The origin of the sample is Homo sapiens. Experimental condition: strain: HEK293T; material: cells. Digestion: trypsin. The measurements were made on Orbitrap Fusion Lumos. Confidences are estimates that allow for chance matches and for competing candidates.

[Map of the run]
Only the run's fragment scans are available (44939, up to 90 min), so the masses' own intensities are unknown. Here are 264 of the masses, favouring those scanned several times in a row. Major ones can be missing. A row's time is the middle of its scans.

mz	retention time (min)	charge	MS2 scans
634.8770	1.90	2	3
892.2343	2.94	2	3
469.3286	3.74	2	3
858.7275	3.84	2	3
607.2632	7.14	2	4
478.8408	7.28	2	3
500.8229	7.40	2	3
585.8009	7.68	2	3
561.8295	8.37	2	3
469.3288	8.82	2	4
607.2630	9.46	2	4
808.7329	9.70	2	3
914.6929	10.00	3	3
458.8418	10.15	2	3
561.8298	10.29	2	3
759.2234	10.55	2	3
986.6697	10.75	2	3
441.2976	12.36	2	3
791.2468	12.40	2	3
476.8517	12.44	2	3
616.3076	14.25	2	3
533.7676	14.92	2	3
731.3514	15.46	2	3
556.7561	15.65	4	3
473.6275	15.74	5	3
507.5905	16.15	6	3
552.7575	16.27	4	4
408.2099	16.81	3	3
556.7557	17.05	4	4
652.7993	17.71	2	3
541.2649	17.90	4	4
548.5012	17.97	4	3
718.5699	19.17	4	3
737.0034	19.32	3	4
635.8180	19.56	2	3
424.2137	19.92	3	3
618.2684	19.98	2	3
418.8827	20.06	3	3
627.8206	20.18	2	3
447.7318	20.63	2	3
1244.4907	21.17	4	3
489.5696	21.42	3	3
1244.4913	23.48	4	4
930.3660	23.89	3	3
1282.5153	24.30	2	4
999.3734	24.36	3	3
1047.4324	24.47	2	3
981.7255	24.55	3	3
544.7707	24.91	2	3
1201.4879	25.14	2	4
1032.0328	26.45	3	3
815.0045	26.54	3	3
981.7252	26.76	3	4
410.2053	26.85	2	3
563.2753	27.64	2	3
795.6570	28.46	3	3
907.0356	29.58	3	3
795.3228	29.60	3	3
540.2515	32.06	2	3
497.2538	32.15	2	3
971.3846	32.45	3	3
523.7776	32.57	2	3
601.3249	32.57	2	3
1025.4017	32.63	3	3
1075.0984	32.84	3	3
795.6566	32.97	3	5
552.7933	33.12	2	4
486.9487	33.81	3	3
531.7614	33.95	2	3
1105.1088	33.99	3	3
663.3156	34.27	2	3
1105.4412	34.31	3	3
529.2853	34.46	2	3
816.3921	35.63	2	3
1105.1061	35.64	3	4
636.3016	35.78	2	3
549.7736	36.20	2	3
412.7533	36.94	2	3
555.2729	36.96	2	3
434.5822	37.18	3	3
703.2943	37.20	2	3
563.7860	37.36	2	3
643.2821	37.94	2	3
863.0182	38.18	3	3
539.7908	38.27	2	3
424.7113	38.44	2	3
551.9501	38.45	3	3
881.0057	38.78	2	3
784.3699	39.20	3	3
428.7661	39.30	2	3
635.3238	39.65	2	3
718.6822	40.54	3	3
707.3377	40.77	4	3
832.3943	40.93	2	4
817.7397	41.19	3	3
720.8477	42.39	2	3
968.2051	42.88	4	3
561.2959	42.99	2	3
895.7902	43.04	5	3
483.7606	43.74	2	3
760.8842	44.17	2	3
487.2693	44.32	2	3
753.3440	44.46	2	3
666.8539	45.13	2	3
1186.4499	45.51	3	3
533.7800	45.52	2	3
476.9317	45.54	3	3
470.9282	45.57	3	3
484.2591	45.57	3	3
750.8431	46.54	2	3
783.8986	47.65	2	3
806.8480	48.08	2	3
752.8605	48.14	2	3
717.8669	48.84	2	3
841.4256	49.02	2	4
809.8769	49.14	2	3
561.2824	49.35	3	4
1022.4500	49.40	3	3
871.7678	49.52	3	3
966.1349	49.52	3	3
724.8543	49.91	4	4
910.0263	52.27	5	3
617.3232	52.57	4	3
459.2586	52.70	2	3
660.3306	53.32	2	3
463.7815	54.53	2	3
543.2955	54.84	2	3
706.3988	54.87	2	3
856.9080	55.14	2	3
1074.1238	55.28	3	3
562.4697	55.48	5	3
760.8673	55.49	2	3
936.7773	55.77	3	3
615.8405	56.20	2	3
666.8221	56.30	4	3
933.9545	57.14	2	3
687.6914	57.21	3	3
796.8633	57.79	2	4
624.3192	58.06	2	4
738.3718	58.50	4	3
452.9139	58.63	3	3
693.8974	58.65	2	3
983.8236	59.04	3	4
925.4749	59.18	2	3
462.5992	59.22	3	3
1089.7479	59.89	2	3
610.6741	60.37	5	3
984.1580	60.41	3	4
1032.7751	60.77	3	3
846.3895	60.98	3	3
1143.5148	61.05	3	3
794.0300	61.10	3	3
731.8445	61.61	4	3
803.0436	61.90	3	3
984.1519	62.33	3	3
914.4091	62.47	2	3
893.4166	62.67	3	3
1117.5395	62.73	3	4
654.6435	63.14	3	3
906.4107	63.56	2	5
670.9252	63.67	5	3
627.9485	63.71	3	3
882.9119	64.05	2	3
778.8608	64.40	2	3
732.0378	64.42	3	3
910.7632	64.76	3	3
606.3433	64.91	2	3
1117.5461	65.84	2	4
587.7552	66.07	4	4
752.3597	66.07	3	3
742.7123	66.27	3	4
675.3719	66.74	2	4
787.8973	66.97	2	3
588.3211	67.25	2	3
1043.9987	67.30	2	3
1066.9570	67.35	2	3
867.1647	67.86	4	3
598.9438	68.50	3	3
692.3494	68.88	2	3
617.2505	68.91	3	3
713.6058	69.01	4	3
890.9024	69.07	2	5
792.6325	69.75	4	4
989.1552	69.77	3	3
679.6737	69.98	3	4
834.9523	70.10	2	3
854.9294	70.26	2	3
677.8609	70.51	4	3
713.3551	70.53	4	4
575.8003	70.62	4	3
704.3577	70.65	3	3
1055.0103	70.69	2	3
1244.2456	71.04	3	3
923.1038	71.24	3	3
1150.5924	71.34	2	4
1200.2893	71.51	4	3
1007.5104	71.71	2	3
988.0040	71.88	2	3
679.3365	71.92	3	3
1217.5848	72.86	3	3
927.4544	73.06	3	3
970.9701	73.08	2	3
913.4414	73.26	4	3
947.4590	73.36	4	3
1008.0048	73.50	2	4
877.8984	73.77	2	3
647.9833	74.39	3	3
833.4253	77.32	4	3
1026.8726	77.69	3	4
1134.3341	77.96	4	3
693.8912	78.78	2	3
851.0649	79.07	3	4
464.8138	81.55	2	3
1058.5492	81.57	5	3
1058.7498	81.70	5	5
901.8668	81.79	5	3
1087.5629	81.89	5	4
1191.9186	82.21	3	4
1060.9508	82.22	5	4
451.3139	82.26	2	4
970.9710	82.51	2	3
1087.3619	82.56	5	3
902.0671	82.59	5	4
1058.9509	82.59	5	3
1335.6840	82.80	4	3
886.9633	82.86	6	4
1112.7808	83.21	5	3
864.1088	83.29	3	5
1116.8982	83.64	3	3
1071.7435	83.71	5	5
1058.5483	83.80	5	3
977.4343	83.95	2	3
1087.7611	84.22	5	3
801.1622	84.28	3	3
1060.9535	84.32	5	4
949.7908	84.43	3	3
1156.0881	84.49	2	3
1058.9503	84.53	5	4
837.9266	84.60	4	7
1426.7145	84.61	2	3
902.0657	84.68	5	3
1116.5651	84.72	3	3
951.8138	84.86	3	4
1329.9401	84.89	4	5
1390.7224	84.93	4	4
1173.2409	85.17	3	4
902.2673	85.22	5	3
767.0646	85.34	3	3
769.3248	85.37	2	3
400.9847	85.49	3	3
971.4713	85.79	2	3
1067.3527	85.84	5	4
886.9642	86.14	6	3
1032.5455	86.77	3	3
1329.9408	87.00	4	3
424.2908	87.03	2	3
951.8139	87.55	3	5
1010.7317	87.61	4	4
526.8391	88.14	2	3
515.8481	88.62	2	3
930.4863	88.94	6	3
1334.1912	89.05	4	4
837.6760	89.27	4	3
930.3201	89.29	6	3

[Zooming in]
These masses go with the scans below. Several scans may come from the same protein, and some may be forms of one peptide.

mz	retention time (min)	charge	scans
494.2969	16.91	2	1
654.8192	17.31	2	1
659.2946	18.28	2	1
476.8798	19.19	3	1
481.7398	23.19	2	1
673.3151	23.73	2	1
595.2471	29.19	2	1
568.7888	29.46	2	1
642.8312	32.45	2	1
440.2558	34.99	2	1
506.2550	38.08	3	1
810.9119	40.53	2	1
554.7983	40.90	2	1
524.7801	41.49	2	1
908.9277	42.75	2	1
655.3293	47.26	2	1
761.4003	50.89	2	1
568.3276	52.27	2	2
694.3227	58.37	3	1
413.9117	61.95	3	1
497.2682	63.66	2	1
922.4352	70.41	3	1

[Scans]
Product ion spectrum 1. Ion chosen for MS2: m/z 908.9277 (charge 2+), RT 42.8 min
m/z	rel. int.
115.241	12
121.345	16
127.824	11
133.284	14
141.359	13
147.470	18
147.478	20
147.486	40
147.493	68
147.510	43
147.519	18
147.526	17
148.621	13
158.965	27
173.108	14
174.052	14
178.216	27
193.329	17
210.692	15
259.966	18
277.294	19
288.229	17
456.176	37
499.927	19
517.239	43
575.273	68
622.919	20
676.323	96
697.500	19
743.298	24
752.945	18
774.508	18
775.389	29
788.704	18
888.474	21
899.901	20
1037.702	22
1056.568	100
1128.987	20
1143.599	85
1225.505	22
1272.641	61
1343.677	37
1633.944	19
Annotation: 456.176 is b5-H2O | 575.273 is y5 | 676.323 is y6 | 743.298 is b8-H2O | 775.389 is y7 | 888.474 is y8 | 1056.568 is y10 | 1143.599 is y11 | 1272.641 is y12 | 1343.677 is y13
Sequence: EESGAAESPALVTPDSEK (0.90)

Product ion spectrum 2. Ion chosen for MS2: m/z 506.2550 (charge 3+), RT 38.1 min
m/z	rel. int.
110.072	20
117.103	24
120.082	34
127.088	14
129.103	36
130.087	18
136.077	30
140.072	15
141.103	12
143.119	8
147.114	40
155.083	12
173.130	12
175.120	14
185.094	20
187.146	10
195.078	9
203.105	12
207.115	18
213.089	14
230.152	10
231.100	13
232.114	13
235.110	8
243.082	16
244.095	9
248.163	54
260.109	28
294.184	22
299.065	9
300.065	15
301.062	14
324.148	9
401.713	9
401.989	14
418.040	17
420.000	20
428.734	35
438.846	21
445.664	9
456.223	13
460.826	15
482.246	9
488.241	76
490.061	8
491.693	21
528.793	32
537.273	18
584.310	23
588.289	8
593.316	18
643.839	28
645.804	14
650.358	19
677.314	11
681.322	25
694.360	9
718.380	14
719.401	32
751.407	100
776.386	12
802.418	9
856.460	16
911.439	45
Annotation: 110.072 is H immonium | 129.103 is y1-H2O | 130.087 is y1-NH3 | 147.114 is y1 | 203.105 is a2 | 213.089 is b2-H2O | 231.100 is b2 | 428.734 is y8^2+ | 528.793 is y10^2+ | 584.310 is y11-H2O^2+ | 593.316 is y11^2+ | 643.839 is y12^2+ | 694.360 is y13^2+ | 719.401 is y7 | 856.460 is y8
Sequence: ETTESLHGDISSLK (0.99)

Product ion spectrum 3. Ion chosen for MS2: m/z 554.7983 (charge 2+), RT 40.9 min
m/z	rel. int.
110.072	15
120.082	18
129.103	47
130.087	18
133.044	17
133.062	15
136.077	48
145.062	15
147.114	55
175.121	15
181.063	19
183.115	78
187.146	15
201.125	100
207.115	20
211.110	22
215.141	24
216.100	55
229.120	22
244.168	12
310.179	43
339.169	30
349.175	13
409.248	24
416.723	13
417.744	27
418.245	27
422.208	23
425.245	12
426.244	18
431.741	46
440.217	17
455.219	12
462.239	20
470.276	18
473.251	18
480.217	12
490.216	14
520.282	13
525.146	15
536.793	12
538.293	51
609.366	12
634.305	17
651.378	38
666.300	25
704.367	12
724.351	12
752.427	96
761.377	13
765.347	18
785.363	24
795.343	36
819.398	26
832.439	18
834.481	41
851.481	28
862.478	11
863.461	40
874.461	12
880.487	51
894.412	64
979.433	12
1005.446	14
Annotation: 129.103 is y1-H2O | 130.087 is y1-NH3 | 136.077 is Y immonium | 147.114 is y1 | 187.146 is internal TI-CO | 201.125 is a2 | 211.110 is b2-H2O | 215.141 is internal TI | 229.120 is b2 | 310.179 is y2 | 339.169 is b3-H2O | 409.248 is y3 | 431.741 is y7-H2O^2+ | 440.217 is b4-H2O | 520.282 is y4-H2O | 538.293 is y4 | 651.378 is y5 | 752.427 is y6 | 862.478 is y7-H2O | 863.461 is y7-NH3 | 880.487 is y7
Sequence: EVQTIEVYK (0.99)
Probably co-isolated: AGC(cam)DEIWEK (2+), giving 462.239 is y3 | 704.367 is y5 | 819.398 is y6 | 979.433 is y7

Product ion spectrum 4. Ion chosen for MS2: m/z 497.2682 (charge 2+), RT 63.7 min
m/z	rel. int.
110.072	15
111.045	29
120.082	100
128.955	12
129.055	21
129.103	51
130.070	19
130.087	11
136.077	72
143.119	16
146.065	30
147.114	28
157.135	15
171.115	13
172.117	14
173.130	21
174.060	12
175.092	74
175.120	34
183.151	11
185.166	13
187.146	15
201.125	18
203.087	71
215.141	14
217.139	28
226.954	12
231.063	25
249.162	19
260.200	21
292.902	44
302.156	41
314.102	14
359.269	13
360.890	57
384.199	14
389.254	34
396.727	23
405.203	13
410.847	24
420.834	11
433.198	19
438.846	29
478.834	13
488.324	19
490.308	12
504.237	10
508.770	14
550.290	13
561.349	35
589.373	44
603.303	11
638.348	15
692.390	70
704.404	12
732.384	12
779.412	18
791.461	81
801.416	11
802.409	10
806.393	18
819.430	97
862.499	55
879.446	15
Annotation: 129.103 is y1-H2O | 130.087 is y1-NH3 | 147.114 is y1 | 175.092 is a2 | 203.087 is b2 | 260.200 is y2 | 302.156 is b3 | 359.269 is y3 | 405.203 is a4 | 433.198 is b4 | 490.308 is y4 | 504.237 is b5 | 561.349 is y5 | 692.390 is y6 | 791.461 is y7 | 862.499 is y8
Sequence: MAVMAMVIK (0.99)

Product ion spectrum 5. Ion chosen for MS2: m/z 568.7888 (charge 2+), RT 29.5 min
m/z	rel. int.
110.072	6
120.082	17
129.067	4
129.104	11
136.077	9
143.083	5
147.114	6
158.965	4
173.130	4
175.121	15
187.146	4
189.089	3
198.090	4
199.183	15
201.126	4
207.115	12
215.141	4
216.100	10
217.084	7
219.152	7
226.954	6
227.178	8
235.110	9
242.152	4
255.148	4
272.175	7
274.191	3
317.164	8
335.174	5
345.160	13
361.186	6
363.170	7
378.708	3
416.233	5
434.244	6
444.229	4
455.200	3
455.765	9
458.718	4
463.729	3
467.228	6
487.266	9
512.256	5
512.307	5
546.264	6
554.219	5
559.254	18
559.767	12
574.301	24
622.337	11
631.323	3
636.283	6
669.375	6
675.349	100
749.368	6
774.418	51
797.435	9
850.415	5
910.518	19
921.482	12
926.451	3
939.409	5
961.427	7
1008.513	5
Annotation: 120.082 is F immonium | 129.067 is b2 | 173.130 is internal VT-CO | 175.121 is y1 | 189.089 is internal TS | 198.090 is b3-H2O | 201.126 is internal VT | 207.115 is internal SF-CO | 216.100 is b3 | 235.110 is internal SF | 255.148 is y2-NH3 | 272.175 is y2 | 335.174 is a4 | 345.160 is b4-H2O | 363.170 is b4 | 378.708 is y7-H2O^2+ | 444.229 is b5-H2O | 487.266 is y4 | 574.301 is y5 | 675.349 is y6 | 774.418 is y7 | 921.482 is y8 | 1008.513 is y9
Sequence: GASFVTSTNPR (0.99)

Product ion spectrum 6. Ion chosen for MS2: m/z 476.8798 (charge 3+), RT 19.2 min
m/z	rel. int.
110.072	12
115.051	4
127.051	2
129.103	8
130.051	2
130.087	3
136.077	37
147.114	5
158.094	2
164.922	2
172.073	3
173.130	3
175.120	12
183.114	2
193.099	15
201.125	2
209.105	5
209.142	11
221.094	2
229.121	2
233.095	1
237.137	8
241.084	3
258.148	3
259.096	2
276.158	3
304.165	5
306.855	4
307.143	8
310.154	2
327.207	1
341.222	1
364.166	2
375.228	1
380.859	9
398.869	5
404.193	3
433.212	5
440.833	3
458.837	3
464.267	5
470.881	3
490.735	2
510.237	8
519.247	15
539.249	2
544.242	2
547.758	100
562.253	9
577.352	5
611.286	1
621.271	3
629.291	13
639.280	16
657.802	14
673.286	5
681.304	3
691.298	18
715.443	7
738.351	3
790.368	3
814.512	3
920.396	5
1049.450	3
Annotation: 110.072 is H immonium | 158.094 is y1-NH3 | 175.120 is y1 | 209.105 is b2 | 304.165 is y2 | 310.154 is b3 | 433.212 is y3 | 470.881 is precursor-H2O^3+ | 510.237 is b5 | 544.242 is y4-H2O | 562.253 is y4 | 611.286 is a6 | 621.271 is b6-H2O | 639.280 is b6 | 673.286 is y5-H2O | 691.298 is y5 | 738.351 is b7 | 790.368 is y6
Sequence: HATAEEVEEEER (0.99)

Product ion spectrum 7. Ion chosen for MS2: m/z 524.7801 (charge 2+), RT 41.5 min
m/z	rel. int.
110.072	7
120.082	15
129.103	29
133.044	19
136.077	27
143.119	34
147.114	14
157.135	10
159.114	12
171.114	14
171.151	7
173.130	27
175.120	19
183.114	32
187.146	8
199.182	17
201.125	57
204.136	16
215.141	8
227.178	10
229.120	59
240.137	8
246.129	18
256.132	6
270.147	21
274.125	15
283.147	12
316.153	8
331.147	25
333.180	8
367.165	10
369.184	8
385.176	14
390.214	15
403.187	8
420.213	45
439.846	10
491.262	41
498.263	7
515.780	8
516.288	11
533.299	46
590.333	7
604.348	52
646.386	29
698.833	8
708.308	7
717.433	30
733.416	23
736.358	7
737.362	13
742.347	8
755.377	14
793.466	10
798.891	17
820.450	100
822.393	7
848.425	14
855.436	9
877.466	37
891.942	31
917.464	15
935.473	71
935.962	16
Annotation: 129.103 is y1-H2O | 147.114 is y1 | 199.182 is internal II-CO | 201.125 is a2 | 204.136 is y2 | 227.178 is internal II | 229.120 is b2 | 316.153 is b3 | 333.180 is y3 | 385.176 is b4-H2O | 403.187 is b4 | 420.213 is y4 | 498.263 is b5-H2O | 515.780 is precursor-H2O^2+ | 533.299 is y5 | 646.386 is y6 | 733.416 is y7 | 820.450 is y8 | 917.464 is y9-H2O | 935.473 is y9
Sequence: LDSSIISEGK (0.99)

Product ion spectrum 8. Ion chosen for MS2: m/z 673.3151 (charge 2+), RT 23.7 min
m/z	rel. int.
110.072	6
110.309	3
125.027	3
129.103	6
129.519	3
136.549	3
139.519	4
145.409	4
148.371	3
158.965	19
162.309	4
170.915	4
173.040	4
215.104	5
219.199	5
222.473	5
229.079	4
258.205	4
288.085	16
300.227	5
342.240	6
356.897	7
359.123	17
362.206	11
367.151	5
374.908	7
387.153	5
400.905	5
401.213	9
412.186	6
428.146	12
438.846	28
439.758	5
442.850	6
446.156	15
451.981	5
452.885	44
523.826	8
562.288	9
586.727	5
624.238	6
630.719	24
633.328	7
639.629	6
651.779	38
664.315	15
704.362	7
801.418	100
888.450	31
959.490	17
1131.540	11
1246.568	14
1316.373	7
Annotation: 129.103 is y1-H2O | 215.104 is b2 | 288.085 is internal N(deam)GD | 359.123 is internal N(deam)GDA | 362.206 is y4 | 387.153 is b4 | 401.213 is y9^2+ | 562.288 is y6 | 633.328 is y7 | 664.315 is precursor-H2O^2+ | 704.362 is y8 | 801.418 is y9 | 888.450 is y10 | 959.490 is y11 | 1131.540 is y13 | 1246.568 is y14
Sequence: VN(deam)GDASPAAAESGAK (0.99)

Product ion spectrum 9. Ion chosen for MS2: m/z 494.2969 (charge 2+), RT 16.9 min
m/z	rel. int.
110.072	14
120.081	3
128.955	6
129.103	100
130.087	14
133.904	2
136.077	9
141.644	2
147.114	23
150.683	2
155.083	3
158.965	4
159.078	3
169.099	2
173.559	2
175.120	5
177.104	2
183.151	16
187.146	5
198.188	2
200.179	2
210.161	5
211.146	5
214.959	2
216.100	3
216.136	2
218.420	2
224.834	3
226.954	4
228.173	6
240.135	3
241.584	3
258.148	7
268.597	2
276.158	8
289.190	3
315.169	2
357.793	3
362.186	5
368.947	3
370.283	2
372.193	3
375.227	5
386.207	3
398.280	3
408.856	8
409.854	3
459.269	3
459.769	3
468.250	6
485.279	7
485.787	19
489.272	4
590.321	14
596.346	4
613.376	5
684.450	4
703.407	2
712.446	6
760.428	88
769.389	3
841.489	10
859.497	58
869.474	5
Annotation: 129.103 is y1-H2O | 130.087 is y1-NH3 | 147.114 is y1 | 200.179 is a2 | 210.161 is b2-H2O | 211.146 is b2-NH3 | 228.173 is b2 | 258.148 is y2-H2O | 276.158 is y2 | 485.787 is precursor-NH3^2+ | 684.450 is a7 | 703.407 is y6 | 712.446 is b7 | 760.428 is y7 | 841.489 is b8 | 859.497 is y8
Sequence: KVGDALKEK (0.95)

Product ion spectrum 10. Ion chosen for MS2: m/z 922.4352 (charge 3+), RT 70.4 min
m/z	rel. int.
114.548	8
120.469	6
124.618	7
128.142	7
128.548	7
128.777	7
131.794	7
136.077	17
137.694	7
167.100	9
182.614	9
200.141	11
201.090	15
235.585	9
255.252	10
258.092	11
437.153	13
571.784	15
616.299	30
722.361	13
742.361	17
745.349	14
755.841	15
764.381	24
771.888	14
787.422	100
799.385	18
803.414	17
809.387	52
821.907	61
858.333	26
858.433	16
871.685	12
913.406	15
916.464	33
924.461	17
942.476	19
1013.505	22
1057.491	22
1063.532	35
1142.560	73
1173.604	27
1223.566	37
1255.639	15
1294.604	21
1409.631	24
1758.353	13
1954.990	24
Annotation: 136.077 is Y immonium | 201.090 is internal AE | 437.153 is internal C(cam)FE | 571.784 is b10^2+ | 742.361 is b6 | 755.841 is y13^2+ | 771.888 is b14^2+ | 787.422 is y7 | 916.464 is y8 | 924.461 is b8-H2O | 942.476 is b8 | 1013.505 is b9 | 1063.532 is y9 | 1142.560 is b10 | 1223.566 is y10 | 1255.639 is b11 | 1294.604 is y11 | 1409.631 is y12
Sequence: AYHEQLTVAEITN(deam)AC(cam)FEPANQMVK (0.90)

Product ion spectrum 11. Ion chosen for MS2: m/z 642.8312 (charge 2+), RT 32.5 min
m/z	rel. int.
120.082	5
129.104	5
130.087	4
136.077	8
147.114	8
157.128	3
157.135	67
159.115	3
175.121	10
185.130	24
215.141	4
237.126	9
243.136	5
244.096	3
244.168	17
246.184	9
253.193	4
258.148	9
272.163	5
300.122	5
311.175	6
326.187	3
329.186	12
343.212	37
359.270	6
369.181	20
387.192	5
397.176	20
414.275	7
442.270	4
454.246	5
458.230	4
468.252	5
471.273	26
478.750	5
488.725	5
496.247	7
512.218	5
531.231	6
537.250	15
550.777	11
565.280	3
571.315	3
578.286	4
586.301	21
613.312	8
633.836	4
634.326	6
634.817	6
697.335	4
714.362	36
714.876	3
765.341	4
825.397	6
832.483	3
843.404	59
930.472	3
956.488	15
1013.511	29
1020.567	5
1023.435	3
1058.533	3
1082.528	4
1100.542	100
Annotation: 157.135 is a2 | 175.121 is y1 | 185.130 is b2 | 215.141 is internal LE-CO | 243.136 is internal LE | 244.096 is internal QD | 244.168 is a3 | 258.148 is internal ISG | 272.163 is b3 | 311.175 is b4-H2O | 326.187 is y3-NH3 | 329.186 is b4 | 343.212 is y3 | 387.192 is internal SGLE | 414.275 is a5 | 442.270 is b5 | 454.246 is y4-NH3 | 471.273 is y4 | 478.750 is y8^2+ | 550.777 is y10^2+ | 571.315 is b6 | 586.301 is y5 | 633.836 is precursor-H2O^2+ | 634.326 is precursor-NH3^2+ | 697.335 is y6-NH3 | 714.362 is y6 | 825.397 is y7-H2O | 843.404 is y7 | 956.488 is y8 | 1013.511 is y9 | 1082.528 is y10-H2O | 1100.542 is y10
Sequence: AISGLEQDQPAR (0.99)

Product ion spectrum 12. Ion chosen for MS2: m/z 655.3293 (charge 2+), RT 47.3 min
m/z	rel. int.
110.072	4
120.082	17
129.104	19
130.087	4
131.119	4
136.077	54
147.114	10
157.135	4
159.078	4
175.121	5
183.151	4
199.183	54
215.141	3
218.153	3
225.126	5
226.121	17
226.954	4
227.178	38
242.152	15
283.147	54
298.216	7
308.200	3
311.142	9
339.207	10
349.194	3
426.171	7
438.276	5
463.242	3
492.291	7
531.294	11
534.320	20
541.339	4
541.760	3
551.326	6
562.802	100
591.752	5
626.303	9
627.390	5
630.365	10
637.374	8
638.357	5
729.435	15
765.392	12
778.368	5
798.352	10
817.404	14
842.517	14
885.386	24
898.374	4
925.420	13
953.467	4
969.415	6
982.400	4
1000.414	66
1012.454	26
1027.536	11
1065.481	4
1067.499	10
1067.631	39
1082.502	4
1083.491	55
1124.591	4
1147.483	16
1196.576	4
Annotation: 129.104 is y1-H2O | 130.087 is y1-NH3 | 147.114 is y1 | 199.183 is a2 | 227.178 is b2 | 298.216 is b3 | 492.291 is y4 | 765.392 is y7 | 925.420 is y8 | 1012.454 is y9 | 1065.481 is y10-H2O | 1083.491 is y10 | 1196.576 is y11
Sequence: LLASC(cam)SADMTIK (0.99)
Probably co-isolated: YFDSGDYNMAK (2+), giving 218.153 is y2 | 311.142 is b2 | 349.194 is y3 | 426.171 is b3 | 626.303 is y5 | 798.352 is y7 | 885.386 is y8 | 1000.414 is y9 | 1147.483 is y10

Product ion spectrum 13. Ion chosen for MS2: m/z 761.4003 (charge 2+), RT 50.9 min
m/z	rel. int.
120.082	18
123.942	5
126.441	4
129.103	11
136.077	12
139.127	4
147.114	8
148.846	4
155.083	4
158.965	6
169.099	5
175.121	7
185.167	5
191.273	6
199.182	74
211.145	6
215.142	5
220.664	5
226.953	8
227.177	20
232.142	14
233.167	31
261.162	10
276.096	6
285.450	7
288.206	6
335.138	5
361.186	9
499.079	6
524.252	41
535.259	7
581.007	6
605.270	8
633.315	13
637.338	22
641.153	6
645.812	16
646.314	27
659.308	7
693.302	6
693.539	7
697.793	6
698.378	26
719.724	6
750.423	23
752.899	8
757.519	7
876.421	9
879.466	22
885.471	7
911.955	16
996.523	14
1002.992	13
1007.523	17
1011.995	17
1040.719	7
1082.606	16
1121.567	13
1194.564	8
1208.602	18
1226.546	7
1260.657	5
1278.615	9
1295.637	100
Annotation: 136.077 is Y immonium | 175.121 is y1 | 199.182 is a2 | 227.177 is b2 | 232.142 is y2 | 361.186 is y3 | 524.252 is y4 | 637.338 is y5 | 750.423 is y6 | 752.899 is precursor-NH3^2+ | 879.466 is y7 | 885.471 is b8 | 1007.523 is y8 | 1121.567 is y9 | 1208.602 is y10 | 1278.615 is y11-NH3 | 1295.637 is y11
Sequence: IISSNQELIYEGR (0.99)

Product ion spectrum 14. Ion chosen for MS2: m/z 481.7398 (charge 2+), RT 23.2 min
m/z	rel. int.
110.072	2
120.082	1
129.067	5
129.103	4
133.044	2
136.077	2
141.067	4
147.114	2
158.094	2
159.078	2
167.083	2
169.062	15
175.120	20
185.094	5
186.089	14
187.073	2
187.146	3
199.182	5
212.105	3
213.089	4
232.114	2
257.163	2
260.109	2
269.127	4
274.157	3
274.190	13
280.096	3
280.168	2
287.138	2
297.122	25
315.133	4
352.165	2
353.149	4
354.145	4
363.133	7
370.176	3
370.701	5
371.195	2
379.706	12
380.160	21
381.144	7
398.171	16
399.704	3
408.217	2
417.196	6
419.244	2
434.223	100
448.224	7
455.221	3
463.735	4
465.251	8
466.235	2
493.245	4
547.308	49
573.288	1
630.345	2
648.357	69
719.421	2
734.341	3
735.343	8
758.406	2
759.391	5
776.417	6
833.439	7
Annotation: 133.044 is C(cam) immonium | 158.094 is y1-NH3 | 159.078 is a2 | 169.062 is b2-H2O | 175.120 is y1 | 186.089 is internal GQ | 187.073 is b2 | 232.114 is internal C(cam)V-CO | 257.163 is y2-NH3 | 260.109 is internal C(cam)V | 274.157 is y4^2+ | 274.190 is y2 | 287.138 is a3 | 297.122 is b3-H2O | 315.133 is b3 | 379.706 is y6-H2O^2+ | 398.171 is b4-H2O | 408.217 is y7-H2O^2+ | 417.196 is y3-NH3 | 434.223 is y3 | 547.308 is y4 | 630.345 is y5-H2O | 648.357 is y5 | 758.406 is y6-H2O | 759.391 is y6-NH3 | 776.417 is y6 | 833.439 is y7
Sequence: EGQTIC(cam)VR (0.99)

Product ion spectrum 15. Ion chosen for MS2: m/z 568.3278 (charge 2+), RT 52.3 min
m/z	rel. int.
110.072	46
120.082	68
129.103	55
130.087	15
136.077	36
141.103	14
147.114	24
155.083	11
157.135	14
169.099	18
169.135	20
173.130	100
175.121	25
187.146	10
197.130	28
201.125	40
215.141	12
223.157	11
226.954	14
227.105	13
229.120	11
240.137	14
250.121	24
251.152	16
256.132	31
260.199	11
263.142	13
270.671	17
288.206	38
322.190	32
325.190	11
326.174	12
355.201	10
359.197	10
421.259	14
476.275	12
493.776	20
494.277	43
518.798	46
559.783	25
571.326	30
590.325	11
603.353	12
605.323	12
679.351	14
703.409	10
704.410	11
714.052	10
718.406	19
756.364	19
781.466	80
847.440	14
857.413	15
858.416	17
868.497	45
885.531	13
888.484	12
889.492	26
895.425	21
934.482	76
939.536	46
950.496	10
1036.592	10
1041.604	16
Annotation: 169.135 is a2 | 175.121 is y1 | 197.130 is b2 | 256.132 is internal PAS | 355.201 is b4 | 518.798 is y10^2+ | 571.326 is y5 | 781.466 is y7 | 868.497 is y8 | 939.536 is y9 | 1036.592 is y10
Sequence: VPASPLPGLER (0.99)

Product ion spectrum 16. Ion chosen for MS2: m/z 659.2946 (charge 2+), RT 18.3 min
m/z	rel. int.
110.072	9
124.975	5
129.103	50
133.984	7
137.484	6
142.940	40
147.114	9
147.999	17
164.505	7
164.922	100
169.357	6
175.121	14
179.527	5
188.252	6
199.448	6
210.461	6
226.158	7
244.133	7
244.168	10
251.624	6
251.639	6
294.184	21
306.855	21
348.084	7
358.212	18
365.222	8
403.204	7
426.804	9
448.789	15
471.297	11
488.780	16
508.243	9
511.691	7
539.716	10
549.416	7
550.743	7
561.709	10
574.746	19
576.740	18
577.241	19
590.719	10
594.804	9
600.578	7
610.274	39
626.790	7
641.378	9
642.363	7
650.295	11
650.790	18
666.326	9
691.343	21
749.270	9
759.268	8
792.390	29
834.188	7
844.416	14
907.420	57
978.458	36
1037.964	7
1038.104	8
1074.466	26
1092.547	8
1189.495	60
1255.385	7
Annotation: 129.103 is y1-H2O | 147.114 is y1 | 226.158 is y2-H2O | 244.133 is b2 | 244.168 is y2 | 358.212 is y4 | 471.297 is y5 | 577.241 is b11-H2O^2+ | 650.295 is precursor-H2O^2+ | 650.790 is precursor-NH3^2+ | 844.416 is y8 | 1074.466 is y10 | 1189.495 is y11
Sequence: KDDDDEEIGGPK (0.99)

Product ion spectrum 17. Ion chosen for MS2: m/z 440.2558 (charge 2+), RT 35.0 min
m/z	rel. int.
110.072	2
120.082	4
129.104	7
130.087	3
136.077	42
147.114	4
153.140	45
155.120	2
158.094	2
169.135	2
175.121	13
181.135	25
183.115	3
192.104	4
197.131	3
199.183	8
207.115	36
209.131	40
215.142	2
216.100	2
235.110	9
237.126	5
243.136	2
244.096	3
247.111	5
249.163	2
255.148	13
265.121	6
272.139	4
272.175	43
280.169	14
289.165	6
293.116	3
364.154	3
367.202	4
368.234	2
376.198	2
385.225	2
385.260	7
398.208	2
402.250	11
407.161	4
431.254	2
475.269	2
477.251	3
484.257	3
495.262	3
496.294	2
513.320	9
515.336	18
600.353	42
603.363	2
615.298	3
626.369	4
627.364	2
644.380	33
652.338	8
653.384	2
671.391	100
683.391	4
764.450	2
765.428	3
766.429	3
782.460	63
Annotation: 158.094 is y1-NH3 | 169.135 is a2 | 175.121 is y1 | 197.131 is b2 | 255.148 is y2-NH3 | 272.175 is y2 | 431.254 is precursor-H2O^2+ | 683.391 is y7
Sequence: VPAATPAPR (0.40); PPNSVLPR (0.25)
Different peptides fit this precursor.

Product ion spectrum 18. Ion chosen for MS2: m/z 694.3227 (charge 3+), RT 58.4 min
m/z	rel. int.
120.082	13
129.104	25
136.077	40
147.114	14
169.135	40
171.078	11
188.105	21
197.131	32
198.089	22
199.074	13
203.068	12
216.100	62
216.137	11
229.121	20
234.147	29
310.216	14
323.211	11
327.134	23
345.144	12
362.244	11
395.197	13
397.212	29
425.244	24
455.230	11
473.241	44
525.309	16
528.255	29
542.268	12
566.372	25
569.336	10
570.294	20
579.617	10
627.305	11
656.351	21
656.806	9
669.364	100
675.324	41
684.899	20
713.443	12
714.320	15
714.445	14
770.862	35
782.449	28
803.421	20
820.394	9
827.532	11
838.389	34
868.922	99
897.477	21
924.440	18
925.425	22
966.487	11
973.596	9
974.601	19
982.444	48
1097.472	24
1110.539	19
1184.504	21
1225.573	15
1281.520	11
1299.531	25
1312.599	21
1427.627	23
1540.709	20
Annotation: 120.082 is F immonium | 129.104 is y1-H2O | 136.077 is Y immonium | 147.114 is y1 | 169.135 is internal PV-CO | 188.105 is internal NT-CO | 197.131 is internal PV | 198.089 is internal NT-H2O | 203.068 is internal DS | 216.100 is internal NT | 216.137 is y2-H2O | 229.121 is internal LD | 234.147 is y2 | 310.216 is internal PVL | 327.134 is internal NTE-H2O | 345.144 is internal NTE | 397.212 is y3 | 425.244 is internal PVLD | 455.230 is b4-H2O | 473.241 is b4 | 528.255 is y4 | 570.294 is b5 | 627.305 is internal PVLDSD | 669.364 is b6 | 675.324 is y5 | 782.449 is b7 | 838.389 is y6 | 897.477 is b8 | 925.425 is y7 | 982.444 is y8 | 1097.472 is y9 | 1184.504 is y10 | 1225.573 is b12-H2O | 1281.520 is y11-H2O | 1299.531 is y11
Sequence: KNTEPVLDSDGSYFMYSK (0.99)

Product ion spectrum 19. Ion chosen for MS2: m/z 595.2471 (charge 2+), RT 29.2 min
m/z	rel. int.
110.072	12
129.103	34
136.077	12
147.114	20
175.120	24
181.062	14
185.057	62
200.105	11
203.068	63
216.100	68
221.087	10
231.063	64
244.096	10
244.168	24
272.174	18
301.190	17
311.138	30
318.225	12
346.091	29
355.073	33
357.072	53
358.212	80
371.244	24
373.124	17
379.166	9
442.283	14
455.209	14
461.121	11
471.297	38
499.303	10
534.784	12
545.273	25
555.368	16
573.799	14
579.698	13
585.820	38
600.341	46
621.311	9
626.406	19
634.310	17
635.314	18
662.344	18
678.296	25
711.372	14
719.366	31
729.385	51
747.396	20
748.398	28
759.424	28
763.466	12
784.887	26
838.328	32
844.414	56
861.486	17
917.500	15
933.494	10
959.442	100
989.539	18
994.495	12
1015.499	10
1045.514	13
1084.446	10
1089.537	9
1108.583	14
Compared with scan 16, the neutral mass is about 128.09 Da lighter. The peaks in common include that scan's y1, y2, y4, y5 and y8.
Annotation: 129.103 is y1-H2O | 147.114 is y1 | 203.068 is a2 | 231.063 is b2 | 244.168 is y2 | 301.190 is y3 | 346.091 is b3 | 358.212 is y4 | 461.121 is b4 | 471.297 is y5 | 600.341 is y6 | 711.372 is y7-H2O | 729.385 is y7 | 844.414 is y8 | 959.442 is y9
Sequence: DDDDEEIGGPK (0.99)

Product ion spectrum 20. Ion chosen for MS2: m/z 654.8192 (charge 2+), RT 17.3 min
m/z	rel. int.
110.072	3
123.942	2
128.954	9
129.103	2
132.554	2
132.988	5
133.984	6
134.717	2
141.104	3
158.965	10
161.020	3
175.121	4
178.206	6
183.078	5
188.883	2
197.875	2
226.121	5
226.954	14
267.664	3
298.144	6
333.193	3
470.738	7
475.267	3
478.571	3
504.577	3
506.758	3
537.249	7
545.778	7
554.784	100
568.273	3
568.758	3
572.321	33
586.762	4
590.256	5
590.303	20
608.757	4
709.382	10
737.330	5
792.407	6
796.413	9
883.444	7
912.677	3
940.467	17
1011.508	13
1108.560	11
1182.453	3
Annotation: 110.072 is H immonium | 175.121 is y1 | 183.078 is b2-H2O | 226.121 is internal PAG | 298.144 is b3 | 333.193 is y3 | 470.738 is y10^2+ | 475.267 is y5 | 537.249 is internal PAGSSH | 545.778 is y12-H2O^2+ | 554.784 is y12^2+ | 572.321 is y6 | 590.303 is y13^2+ | 709.382 is y7 | 737.330 is b8 | 796.413 is y8 | 883.444 is y9 | 940.467 is y10 | 1011.508 is y11 | 1108.560 is y12
Sequence: (ac)-SAPAGSSHPAASAR (0.99)

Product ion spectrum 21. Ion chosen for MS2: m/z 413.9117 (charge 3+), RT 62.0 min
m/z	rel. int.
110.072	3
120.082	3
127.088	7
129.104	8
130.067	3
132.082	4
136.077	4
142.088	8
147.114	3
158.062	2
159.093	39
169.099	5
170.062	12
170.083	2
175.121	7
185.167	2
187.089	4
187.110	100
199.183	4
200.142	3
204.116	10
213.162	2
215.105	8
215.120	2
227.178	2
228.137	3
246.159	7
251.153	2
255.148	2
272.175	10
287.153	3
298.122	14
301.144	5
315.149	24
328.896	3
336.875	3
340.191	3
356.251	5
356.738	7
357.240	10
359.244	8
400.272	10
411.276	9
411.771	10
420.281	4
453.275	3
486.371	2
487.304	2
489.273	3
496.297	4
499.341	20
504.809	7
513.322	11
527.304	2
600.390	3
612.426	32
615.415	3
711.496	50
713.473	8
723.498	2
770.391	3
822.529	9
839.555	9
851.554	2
Annotation: 159.093 is W immonium | 175.121 is y1 | 185.167 is internal VI-CO | 187.110 is a2 | 200.142 is internal QV-CO | 213.162 is internal VI | 215.105 is b2 | 228.137 is internal QV | 255.148 is y2-NH3 | 272.175 is y2 | 287.153 is internal WQ-CO | 315.149 is internal WQ | 356.251 is y6^2+ | 400.272 is y3 | 411.771 is y7-NH3^2+ | 420.281 is y7^2+ | 499.341 is y4 | 504.809 is y8-NH3^2+ | 513.322 is y8^2+ | 527.304 is internal WQVI | 612.426 is y5 | 711.496 is y6 | 822.529 is y7-NH3 | 839.555 is y7
Sequence: DVWQVIVKPR (0.99)

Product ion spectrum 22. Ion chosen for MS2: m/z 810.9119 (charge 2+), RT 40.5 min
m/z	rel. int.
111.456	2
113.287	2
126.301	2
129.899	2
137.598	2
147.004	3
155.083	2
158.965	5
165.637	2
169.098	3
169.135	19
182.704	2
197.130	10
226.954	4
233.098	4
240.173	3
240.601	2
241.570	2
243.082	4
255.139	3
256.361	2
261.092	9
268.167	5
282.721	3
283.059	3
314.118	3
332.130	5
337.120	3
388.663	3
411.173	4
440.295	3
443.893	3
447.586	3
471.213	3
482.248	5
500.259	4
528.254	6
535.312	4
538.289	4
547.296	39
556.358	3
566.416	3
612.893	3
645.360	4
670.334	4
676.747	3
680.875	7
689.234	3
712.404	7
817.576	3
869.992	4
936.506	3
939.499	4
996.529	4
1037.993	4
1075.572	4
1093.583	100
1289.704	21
Annotation: 155.083 is internal PG | 169.098 is internal AP | 169.135 is internal PV-CO | 197.130 is internal PV | 233.098 is a2 | 243.082 is b2-H2O | 261.092 is b2 | 268.167 is internal APV | 314.118 is b3-H2O | 332.130 is b3 | 411.173 is b4-H2O | 500.259 is a5 | 528.254 is b5 | 535.312 is y5 | 538.289 is y11-H2O^2+ | 547.296 is y11^2+ | 645.360 is y13^2+ | 680.875 is y14^2+ | 939.499 is y9 | 996.529 is y10 | 1075.572 is y11-H2O | 1093.583 is y11 | 1289.704 is y13
Sequence: EMAPVPGTTTTTTSVK (0.90)

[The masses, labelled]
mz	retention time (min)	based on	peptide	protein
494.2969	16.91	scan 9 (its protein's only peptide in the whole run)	KVGDALKEK	WNT5A (rests on one peptide)
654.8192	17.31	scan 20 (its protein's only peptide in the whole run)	(ac)-SAPAGSSHPAASAR	SEC24B (rests on one peptide)
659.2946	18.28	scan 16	KDDDDEEIGGPK	NAA15
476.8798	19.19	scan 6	HATAEEVEEEER	BRIX1
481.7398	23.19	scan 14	EGQTIC(cam)VR	PRMT5
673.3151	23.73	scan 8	VN(deam)GDASPAAAESGAK	MARCKS
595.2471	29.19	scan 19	DDDDEEIGGPK	NAA15
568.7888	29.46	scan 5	GASFVTSTNPR	LIG3
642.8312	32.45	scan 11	AISGLEQDQPAR	ZPR1
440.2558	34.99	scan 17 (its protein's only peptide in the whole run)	VPAATPAPR (only a guess)	CDRT15, if the peptide is right (rests on one peptide)
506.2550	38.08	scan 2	ETTESLHGDISSLK	NUP214
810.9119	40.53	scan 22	EMAPVPGTTTTTTSVK	RNF40
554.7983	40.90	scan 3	EVQTIEVYK	THOC6
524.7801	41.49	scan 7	LDSSIISEGK	CDC27
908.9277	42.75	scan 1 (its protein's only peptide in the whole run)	EESGAAESPALVTPDSEK	KTI12 (rests on one peptide)
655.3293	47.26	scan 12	LLASC(cam)SADMTIK	PAFAH1B1
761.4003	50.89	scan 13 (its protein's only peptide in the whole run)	IISSNQELIYEGR	TBK1 (rests on one peptide)
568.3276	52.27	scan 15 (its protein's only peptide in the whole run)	VPASPLPGLER	MARK2 (rests on one peptide)
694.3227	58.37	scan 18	KNTEPVLDSDGSYFMYSK	-
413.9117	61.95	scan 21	DVWQVIVKPR	IRS4
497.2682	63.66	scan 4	MAVMAMVIK	HDDC2
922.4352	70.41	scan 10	AYHEQLTVAEITN(deam)AC(cam)FEPANQMVK	TUBA1C

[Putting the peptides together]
- Scans 16 and 19: 2 peptides of N-alpha-acetyltransferase 15, NatA auxiliary subunit (NAA15, Q9BXJ9). These scans cover residues 628-639 of its 866 residues.